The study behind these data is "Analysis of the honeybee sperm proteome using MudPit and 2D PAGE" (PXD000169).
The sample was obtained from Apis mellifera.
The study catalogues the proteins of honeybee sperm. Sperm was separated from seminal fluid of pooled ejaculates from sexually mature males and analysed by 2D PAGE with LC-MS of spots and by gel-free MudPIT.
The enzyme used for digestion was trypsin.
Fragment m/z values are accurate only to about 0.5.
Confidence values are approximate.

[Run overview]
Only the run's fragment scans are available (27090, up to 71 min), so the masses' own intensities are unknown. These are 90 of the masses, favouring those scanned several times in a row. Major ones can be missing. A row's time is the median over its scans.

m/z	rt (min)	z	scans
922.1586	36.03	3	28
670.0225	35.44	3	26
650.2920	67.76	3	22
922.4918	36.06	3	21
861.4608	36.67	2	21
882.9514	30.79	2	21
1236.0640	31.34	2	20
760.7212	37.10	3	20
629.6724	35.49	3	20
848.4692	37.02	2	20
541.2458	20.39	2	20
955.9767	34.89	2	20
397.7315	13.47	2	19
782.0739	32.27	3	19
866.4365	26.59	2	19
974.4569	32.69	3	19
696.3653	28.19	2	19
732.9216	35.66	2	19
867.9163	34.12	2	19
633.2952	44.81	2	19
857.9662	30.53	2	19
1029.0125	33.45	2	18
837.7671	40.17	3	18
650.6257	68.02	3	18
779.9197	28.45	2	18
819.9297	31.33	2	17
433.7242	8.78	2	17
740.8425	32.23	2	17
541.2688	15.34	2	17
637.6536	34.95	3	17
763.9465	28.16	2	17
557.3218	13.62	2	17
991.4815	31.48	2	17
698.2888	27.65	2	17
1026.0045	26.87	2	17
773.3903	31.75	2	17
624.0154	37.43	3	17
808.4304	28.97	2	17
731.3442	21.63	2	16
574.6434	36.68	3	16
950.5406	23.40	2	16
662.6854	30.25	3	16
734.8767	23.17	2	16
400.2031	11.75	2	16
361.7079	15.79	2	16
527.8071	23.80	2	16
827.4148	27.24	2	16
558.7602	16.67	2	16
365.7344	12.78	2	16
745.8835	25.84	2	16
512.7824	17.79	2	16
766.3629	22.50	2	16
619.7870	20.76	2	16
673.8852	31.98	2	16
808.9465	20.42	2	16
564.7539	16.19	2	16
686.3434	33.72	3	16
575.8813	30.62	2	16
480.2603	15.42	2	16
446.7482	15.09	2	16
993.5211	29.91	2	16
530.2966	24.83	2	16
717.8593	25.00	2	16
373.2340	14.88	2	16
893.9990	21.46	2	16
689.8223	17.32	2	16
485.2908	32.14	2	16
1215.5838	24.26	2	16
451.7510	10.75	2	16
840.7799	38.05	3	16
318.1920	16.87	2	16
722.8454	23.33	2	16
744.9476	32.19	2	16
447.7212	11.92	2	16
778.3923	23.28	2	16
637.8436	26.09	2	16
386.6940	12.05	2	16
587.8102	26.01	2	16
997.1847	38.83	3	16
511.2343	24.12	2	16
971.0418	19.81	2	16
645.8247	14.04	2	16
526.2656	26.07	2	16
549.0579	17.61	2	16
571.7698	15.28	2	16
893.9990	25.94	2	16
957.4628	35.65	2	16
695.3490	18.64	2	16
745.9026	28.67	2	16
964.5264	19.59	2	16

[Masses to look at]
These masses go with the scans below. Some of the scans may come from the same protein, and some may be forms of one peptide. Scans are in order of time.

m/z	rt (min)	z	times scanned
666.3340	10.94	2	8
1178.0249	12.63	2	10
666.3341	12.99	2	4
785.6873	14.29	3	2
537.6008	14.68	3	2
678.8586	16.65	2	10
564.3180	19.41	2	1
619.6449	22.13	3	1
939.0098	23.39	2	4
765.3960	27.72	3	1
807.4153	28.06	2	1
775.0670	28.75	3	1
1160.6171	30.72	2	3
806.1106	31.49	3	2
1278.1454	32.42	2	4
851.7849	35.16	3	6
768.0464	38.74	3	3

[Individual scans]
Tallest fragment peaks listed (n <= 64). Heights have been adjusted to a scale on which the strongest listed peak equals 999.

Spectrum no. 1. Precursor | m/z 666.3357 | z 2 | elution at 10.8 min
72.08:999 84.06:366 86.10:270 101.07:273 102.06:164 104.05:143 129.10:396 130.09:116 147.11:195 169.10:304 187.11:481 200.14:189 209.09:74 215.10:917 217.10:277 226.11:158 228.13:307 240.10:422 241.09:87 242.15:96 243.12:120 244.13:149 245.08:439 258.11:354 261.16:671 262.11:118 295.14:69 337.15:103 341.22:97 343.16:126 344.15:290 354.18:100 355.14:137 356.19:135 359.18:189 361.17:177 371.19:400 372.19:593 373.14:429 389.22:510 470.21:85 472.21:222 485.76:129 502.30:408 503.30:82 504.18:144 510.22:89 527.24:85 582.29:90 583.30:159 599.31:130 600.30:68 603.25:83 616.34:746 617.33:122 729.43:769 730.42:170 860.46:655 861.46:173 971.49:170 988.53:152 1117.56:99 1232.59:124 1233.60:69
Peak identities:
y1	147.11
y4	502.30
y5	616.34
y7	860.46
y9	1117.56
b2	215.10
b3	343.16
b4	472.21
y1-H2O	129.10
y2-H2O	242.15
y2-NH3	243.12
y5-NH3	599.31
y8-H2O	971.49
b5-H2O	583.30
a2	187.11
imm L/I	86.10
y4 13C	503.30
y5-NH3 13C	600.30
y5 13C	617.33
y7 13C	861.46
ID: TLQEEDNELLK (confidence 99%)

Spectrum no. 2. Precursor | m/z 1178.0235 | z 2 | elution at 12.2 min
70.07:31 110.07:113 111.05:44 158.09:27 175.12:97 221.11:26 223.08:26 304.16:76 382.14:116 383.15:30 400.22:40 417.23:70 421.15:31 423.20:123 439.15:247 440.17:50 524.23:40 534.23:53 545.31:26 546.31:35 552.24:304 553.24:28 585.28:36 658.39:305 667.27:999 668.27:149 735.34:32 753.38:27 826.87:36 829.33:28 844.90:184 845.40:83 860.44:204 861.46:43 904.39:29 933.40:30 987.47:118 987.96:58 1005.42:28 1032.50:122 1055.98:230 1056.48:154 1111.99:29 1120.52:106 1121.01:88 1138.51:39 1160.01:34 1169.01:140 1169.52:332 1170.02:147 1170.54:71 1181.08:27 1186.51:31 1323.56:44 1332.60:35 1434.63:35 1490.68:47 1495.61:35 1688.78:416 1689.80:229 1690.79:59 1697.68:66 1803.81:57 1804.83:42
Peak identities:
y9	1032.50
y10	1169.52
y10²⁺	585.28
y11	1332.60
y11²⁺	667.27
y19²⁺	1120.52
b5	524.23
b10	1186.51
b11	1323.56
y1-NH3	158.09
y5-NH3	534.23
b9-H2O	1005.42
y1 or a2	175.12
p-H2O²⁺	1169.01
imm H	110.07
ID: DSGTYQGQWYHGMRHGYGVR (confidence 85%); else another sequence or form (confidence 15%)

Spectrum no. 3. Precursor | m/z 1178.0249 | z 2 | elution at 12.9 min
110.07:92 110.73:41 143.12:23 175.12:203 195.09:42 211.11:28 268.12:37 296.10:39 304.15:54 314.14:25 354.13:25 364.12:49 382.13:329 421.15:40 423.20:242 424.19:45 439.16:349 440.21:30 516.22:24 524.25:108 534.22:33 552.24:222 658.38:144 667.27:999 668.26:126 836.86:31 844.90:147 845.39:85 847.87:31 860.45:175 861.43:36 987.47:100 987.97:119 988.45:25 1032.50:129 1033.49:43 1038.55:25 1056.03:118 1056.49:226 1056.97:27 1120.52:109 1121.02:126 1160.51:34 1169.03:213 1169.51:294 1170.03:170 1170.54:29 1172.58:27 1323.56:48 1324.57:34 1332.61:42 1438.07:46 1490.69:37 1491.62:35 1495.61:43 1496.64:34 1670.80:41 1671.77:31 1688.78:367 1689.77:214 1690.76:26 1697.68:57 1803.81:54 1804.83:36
Same precursor as scan 2. Recurring here: that scan's b5, b11, y9, y11, y11²⁺ and y19²⁺.
Peak identities:
y9	1032.50
y11	1332.61
y11²⁺	667.27
y19²⁺	1120.52
b5	524.25
b11	1323.56
y3-NH3	314.14
y5-NH3	534.22
y1 or a2	175.12
p-H2O²⁺	1169.03
imm H	110.07
y9 13C	1033.49
b11 13C	1324.57
ID: DSGTYQGQWYHGMRHGYGVR (confidence 85%); else another sequence or form (confidence 15%)

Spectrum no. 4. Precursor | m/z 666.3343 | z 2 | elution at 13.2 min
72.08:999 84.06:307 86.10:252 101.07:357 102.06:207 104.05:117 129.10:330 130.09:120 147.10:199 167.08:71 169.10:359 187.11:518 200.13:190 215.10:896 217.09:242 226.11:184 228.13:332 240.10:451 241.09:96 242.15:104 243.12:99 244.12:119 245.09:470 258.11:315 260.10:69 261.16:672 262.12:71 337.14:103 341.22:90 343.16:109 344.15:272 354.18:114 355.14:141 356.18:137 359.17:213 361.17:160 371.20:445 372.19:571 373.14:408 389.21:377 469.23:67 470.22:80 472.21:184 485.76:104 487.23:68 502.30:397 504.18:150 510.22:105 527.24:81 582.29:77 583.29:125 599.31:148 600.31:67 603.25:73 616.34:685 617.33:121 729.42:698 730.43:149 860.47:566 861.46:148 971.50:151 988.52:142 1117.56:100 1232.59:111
Same precursor as scan 1, but 2 min later. Shared peaks include that scan's b2, b3, b4, y1, y4, y5, y7 and y9.
Peak identities:
y1	147.10
y2	260.10
y4	502.30
y5	616.34
y7	860.47
y9	1117.56
b2	215.10
b3	343.16
b4	472.21
y1-H2O	129.10
y2-H2O	242.15
y5-NH3	599.31
y8-H2O	971.50
b5-H2O	583.29
a2	187.11
imm L/I	86.10
y5-NH3 13C	600.31
y5 13C	617.33
y7 13C	861.46
ID: TLQEEDNELLK (confidence 95%)

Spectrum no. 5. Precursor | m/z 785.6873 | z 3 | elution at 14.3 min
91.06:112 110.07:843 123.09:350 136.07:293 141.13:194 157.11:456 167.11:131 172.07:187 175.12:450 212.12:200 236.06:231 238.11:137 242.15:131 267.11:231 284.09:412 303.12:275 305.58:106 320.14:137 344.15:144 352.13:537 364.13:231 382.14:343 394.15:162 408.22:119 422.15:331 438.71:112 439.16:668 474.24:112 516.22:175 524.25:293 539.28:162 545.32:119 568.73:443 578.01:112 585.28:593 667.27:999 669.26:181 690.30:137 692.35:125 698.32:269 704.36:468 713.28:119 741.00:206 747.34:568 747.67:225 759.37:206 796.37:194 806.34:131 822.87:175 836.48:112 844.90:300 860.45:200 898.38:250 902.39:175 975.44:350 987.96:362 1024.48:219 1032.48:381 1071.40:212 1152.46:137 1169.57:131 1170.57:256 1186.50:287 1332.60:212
The same neutral mass as scan 3, at another charge. Recurring here: that scan's b5, y9, y11 and y11²⁺.
Peak identities:
y1	175.12
y8	975.44
y9	1032.48
y10	1169.57
y10²⁺	585.28
y11	1332.60
y11²⁺	667.27
y14³⁺	568.73
b5	524.25
b10	1186.50
y1-H2O	157.11
b3-H2O	242.15
b7-NH3	692.35
y19³⁺ or b13-H2O²⁺	747.34
imm H	110.07
imm Y	136.07
ID: DSGTYQGQWYHGMRHGYGVR (confidence 90%)

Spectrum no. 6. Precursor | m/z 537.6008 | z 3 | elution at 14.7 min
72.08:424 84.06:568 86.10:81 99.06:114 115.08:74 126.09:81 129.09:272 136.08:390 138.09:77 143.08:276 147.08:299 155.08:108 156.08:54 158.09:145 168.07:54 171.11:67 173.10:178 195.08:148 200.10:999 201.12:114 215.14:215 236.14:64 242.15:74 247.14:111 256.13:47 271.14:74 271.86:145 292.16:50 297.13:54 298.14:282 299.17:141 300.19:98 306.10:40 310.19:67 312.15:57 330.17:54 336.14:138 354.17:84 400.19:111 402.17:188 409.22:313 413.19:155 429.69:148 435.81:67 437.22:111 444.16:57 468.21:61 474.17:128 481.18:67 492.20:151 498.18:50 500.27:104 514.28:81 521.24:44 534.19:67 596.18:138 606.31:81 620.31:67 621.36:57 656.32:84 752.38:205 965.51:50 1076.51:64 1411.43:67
Peak identities:
y1	147.08
y2	310.19
y3	409.22
y6	752.38
y9²⁺	492.20
b2	129.09
b3	200.10
y2-H2O	292.16
y9-H2O	965.51
b6-H2O	481.18
a4	271.14
imm V	72.08
imm L/I	86.10
imm Y	136.08
ID: AGAVAEEGSSLETVYK (confidence 99%)

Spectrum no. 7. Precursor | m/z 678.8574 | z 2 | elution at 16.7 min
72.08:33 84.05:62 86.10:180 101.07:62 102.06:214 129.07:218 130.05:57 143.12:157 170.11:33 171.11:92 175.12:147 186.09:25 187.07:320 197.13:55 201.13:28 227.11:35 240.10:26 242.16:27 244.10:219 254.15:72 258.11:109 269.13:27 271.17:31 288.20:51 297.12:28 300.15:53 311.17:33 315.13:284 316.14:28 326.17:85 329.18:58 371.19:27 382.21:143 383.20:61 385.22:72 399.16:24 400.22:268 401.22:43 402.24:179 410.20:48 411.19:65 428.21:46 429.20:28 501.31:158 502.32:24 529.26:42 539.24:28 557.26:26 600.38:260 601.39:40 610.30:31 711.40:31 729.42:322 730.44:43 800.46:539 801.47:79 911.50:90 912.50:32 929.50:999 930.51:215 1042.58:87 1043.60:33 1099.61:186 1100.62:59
Peak identities: nothing assigned
ID: unknown

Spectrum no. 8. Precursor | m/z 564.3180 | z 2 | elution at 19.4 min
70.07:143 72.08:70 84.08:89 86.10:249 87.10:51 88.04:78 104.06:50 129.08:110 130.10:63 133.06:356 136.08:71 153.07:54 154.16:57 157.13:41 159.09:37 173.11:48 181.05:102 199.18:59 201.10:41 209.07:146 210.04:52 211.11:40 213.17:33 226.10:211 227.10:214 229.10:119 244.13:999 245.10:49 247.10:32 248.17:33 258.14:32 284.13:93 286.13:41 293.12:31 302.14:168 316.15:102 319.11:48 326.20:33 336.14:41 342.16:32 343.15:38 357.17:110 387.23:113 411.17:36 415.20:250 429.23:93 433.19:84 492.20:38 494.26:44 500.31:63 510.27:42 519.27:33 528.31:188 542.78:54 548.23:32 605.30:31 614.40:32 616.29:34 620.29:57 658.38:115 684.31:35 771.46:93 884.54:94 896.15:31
Peak identities:
y5²⁺	286.13
y6	658.38
y7	771.46
y8	884.54
y1-H2O	129.08
a1	88.04
b2-H2O or y2-H2O	226.10
b2-NH3 or y2-NH3	227.10
y2 or b2	244.13
b3 or y3	357.17
imm P	70.07
imm V	72.08
imm L/I	86.10
ID: DQILSDVIPK (confidence 98%)

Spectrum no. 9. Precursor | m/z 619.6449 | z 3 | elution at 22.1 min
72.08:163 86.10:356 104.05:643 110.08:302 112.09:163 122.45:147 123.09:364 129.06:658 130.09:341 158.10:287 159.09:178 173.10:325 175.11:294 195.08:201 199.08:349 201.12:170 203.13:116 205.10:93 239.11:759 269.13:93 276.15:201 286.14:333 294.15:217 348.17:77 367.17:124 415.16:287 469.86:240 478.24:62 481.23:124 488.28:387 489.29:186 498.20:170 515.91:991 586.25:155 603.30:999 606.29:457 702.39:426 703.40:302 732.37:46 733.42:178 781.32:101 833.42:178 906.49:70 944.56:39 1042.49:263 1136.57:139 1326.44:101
Peak identities:
y1	175.11
y2	276.15
b2²⁺	72.08
b3²⁺	129.06
b5	498.20
b8²⁺	415.16
b9	944.56
y1-NH3	158.10
y6-NH3	781.32
b3-H2O	239.11
b5-NH3	481.23
b10-NH3	1042.49
imm L/I	86.10
ID: AANIKM[+15.9949]ALDDFFIDTR (confidence 45%); else another sequence or form (confidence 55%)

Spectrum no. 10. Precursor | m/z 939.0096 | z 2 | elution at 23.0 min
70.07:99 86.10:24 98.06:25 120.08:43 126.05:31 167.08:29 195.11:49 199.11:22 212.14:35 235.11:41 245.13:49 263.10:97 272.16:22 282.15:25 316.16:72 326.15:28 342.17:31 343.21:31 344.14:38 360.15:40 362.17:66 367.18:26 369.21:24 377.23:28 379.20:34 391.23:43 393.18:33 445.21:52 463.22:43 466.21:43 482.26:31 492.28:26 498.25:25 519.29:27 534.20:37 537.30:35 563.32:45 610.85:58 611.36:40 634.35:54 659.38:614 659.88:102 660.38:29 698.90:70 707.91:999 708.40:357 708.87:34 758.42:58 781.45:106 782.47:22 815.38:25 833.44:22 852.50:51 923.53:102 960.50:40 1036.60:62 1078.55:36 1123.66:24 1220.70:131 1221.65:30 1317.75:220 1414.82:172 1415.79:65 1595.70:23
Peak identities: nothing assigned
ID: not identified

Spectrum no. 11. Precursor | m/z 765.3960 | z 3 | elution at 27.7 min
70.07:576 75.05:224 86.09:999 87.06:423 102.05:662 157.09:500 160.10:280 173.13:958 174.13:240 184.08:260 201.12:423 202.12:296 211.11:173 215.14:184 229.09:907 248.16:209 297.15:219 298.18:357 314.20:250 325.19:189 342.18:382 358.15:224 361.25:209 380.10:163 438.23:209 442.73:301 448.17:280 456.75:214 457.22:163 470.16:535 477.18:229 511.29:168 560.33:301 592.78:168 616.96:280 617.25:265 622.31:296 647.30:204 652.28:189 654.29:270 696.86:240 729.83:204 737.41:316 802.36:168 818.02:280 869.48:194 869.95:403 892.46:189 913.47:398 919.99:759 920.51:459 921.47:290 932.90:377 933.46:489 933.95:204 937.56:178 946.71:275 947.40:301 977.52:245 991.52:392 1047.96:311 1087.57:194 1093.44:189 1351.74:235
Peak identities:
y10²⁺	616.96
y15²⁺	869.95
y16²⁺	913.47
b2	229.09
b3	342.18
b4	470.16
b9	991.52
y9-NH3	1087.57
b2-H2O	211.11
b3-NH3	325.19
a2	201.12
a3	314.20
y11²⁺ or b6-H2O	652.28
imm L/I	86.09
ID: NNLQSLSSFAKYAEHKSLEK (confidence 20%); else NGGQLIMASTGSGINGVMAPPPPK (confidence 5%); else another sequence or form (confidence 75%)

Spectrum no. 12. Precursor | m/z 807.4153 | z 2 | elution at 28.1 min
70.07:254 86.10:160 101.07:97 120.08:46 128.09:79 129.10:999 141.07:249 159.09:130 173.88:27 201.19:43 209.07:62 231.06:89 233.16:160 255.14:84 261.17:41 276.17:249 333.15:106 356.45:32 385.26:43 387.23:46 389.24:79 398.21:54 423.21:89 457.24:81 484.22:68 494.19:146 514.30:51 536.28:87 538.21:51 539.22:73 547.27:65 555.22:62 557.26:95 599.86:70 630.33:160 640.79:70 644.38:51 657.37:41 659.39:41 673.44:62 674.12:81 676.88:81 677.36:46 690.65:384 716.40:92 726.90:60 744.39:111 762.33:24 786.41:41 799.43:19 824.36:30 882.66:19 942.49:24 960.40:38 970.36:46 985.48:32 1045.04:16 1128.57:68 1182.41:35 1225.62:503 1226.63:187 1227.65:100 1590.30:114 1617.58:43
Peak identities:
y2	276.17
y3	389.24
y5	557.26
y13²⁺	657.37
b10	970.36
b12	1128.57
b13	1225.62
y5-H2O	539.22
a1	101.07
a10	942.49
imm P	70.07
imm L/I	86.10
ID: KTASESGPDPSAPITR (confidence 35%); else another sequence or form (confidence 65%)

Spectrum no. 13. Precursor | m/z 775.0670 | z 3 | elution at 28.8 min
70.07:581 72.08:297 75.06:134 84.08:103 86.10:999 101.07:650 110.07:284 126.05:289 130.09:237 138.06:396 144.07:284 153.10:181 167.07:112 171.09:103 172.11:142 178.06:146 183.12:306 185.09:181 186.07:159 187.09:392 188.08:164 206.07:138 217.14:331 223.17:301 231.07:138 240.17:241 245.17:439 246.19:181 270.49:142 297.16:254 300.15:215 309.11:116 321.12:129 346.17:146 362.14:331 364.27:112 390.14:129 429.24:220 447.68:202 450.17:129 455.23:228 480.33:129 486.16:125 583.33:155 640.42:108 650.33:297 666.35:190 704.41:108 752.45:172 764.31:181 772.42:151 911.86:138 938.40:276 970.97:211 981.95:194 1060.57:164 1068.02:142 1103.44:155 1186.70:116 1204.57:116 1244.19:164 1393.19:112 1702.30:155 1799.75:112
Peak identities:
y4	390.14
b2²⁺	101.07
b6²⁺	300.15
b7²⁺	364.27
b20²⁺	1068.02
y2-H2O	171.09
b2-NH3	183.12
a2	172.11
b5 or y5-NH3	486.16
imm P	70.07
imm L/I	86.10
ID: AKTGQLKPEEFQGGTFTISNLG (confidence 75%); else another sequence or form (confidence 25%)

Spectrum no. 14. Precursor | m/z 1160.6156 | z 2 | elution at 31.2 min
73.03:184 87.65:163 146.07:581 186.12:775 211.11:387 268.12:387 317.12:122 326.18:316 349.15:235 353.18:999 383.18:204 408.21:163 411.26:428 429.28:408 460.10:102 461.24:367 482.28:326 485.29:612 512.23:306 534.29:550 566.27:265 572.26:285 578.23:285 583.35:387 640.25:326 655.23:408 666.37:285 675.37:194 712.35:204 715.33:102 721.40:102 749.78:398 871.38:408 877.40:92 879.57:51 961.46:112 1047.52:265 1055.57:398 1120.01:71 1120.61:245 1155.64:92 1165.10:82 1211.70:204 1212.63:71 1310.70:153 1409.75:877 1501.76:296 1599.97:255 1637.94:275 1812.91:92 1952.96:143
Peak identities:
y4	482.28
y7	871.38
y9	1055.57
y11	1211.70
y12	1310.70
y13	1409.75
y15	1637.94
b3	268.12
b4	383.18
y5-NH3	578.23
b6-H2O	566.27
b7-NH3	666.37
y11 13C	1212.63
ID: GPLDSNVEVVVGVPSIYLTYAK (confidence 90%)

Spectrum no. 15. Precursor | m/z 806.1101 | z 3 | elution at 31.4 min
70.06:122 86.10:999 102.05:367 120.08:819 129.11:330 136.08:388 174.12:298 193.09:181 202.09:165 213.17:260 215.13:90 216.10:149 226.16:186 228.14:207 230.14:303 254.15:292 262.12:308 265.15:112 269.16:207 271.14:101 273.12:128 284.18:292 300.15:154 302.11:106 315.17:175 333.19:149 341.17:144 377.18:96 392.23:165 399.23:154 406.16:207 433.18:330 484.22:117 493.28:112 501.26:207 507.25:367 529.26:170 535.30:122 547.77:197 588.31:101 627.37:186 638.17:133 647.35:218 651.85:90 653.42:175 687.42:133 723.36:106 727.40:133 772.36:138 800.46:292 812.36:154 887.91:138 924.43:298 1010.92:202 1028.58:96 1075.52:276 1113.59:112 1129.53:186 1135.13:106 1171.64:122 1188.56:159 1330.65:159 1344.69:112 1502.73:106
Peak identities:
y2	284.18
y3	399.23
y9	1075.52
y10	1188.56
y12	1344.69
y14	1502.73
y19²⁺	1028.58
y22²⁺	1135.13
b3	262.12
b7	687.42
b8	800.46
b12	1129.53
y1-H2O	129.11
y10-NH3	1171.64
a4	333.19
imm L/I	86.10
imm F	120.08
imm Y	136.08
ID: FGGVNVLINSAGVIGYETIIDHK (confidence 90%)

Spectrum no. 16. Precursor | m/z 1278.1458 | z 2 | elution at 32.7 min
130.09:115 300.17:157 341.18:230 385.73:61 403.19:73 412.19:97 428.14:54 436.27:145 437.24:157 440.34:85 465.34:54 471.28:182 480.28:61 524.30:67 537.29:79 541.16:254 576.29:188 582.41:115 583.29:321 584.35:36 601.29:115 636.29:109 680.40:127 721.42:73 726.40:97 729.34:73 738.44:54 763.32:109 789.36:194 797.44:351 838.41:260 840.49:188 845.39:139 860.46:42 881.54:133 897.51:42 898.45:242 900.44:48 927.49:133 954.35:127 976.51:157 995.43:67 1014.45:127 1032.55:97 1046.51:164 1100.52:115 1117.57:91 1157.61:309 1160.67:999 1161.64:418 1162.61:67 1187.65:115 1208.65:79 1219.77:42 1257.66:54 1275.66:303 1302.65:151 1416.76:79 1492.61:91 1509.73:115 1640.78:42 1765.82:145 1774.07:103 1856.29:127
Peak identities:
y8	838.41
y12	1160.67
y13	1275.66
y15	1509.73
y16	1640.78
b10	1046.51
b11	1117.57
b14	1492.61
y1-NH3	130.09
y13-H2O	1257.66
b5-NH3	480.28
b7-NH3	680.40
b9-H2O	897.51
b9-NH3	898.45
b11-NH3	1100.52
a6	582.41
y12 13C	1161.64
ID: GVIINLSSMMAYDPPAGLVTYGASK (confidence 90%)

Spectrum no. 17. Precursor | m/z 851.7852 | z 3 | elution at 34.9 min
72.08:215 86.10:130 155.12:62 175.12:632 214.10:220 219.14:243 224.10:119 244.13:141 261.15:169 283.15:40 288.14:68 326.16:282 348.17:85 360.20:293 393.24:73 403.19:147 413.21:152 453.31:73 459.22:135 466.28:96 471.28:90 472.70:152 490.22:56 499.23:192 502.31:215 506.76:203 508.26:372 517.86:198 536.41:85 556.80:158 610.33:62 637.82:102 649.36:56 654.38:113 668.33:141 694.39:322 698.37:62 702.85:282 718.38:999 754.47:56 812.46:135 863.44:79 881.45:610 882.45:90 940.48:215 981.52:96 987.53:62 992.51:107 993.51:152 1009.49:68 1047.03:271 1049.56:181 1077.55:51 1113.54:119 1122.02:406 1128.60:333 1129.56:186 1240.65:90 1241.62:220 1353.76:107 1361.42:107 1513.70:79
Peak identities:
y8²⁺	508.26
y9	1128.60
y18²⁺	981.52
y19²⁺	1047.03
b2	219.14
b8²⁺	459.22
b19²⁺	1009.49
y10 or y22²⁺	1241.62
imm V	72.08
imm L/I	86.10
y9 13C	1129.56
ID: AFQNMLIVPPGSGIIHQVNLEYL (confidence 65%); else another sequence or form (confidence 35%)

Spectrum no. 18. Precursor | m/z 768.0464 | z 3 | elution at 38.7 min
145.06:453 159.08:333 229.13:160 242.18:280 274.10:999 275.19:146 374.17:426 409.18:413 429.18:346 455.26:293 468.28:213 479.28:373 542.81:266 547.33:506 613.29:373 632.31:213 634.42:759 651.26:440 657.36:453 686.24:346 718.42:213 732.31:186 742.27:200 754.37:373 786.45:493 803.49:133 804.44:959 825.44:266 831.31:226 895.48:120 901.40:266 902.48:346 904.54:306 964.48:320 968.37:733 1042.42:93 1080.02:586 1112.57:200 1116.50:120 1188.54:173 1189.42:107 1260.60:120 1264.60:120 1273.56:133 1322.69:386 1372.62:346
Peak identities:
y5	657.36
y6	754.37
y11²⁺	686.24
y19²⁺	1116.50
b12	1322.69
b13²⁺	718.42
b5-H2O	468.28
ID: AMIGLFPSNYVEILPYDGM[+15.9949]R (confidence 70%); else another sequence or form (confidence 30%)

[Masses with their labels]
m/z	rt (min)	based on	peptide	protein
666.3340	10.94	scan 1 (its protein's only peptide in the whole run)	TLQEEDNELLK	Kinesin-like protein KIN-7I (A0A7M7SS32) (rests on one peptide)
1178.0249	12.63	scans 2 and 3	DSGTYQGQWYHGMRHGYGVR	Junctophilin-1 isoform X1 (A0A7M7GTS8)
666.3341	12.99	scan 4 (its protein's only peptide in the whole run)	TLQEEDNELLK	Kinesin-like protein KIN-7I (A0A7M7SS32) (rests on one peptide)
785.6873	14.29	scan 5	DSGTYQGQWYHGMRHGYGVR	Junctophilin-1 isoform X1 (A0A7M7GTS8)
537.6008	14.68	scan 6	AGAVAEEGSSLETVYK	Triokinase/FMN cyclase (A0A7M7R9E1)
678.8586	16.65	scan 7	unassigned	-
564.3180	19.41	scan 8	DQILSDVIPK	Aldose 1-epimerase (A0A7M7MRD1)
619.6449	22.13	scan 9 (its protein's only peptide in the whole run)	AANIKM[+15.9949]ALDDFFIDTR (only a guess)	Guanylate cyclase (A0A7M7IGE1), if the peptide is right (rests on one peptide)
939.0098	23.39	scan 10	unassigned	-
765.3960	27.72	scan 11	NNLQSLSSFAKYAEHKSLEK (only a guess)	-
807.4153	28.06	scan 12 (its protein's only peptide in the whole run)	KTASESGPDPSAPITR (only a guess)	Cyclin-dependent kinase 10 (A0A7M7R3N6), if the peptide is right (rests on one peptide)
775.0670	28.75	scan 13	AKTGQLKPEEFQGGTFTISNLG (uncertain)	Dihydrolipoamide acetyltransferase component of pyruvate dehydrogenase complex (A0A7M7R8J0), if the peptide is right
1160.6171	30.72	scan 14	GPLDSNVEVVVGVPSIYLTYAK	Tpi
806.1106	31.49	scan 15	FGGVNVLINSAGVIGYETIIDHK	3-hydroxyacyl-CoA dehydrogenase type-2 (A0A7M7SSB1)
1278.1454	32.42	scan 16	GVIINLSSMMAYDPPAGLVTYGASK	3-hydroxyacyl-CoA dehydrogenase type-2 (A0A7M7SSB1)
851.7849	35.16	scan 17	AFQNMLIVPPGSGIIHQVNLEYL (uncertain)	Cytoplasmic aconitate hydratase (A0A7M7TF08), if the peptide is right
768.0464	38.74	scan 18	AMIGLFPSNYVEILPYDGM[+15.9949]R (uncertain)	Uncharacterized protein LOC409655 isoform X1 (A0A7M7MWH8), if the peptide is right

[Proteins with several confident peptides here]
- Scans 15 and 16: 2 peptides of 3-hydroxyacyl-CoA dehydrogenase type-2 (LOC726590, A0A7M7SSB1). These scans cover residues 76-98 and 142-166 of its 265 residues.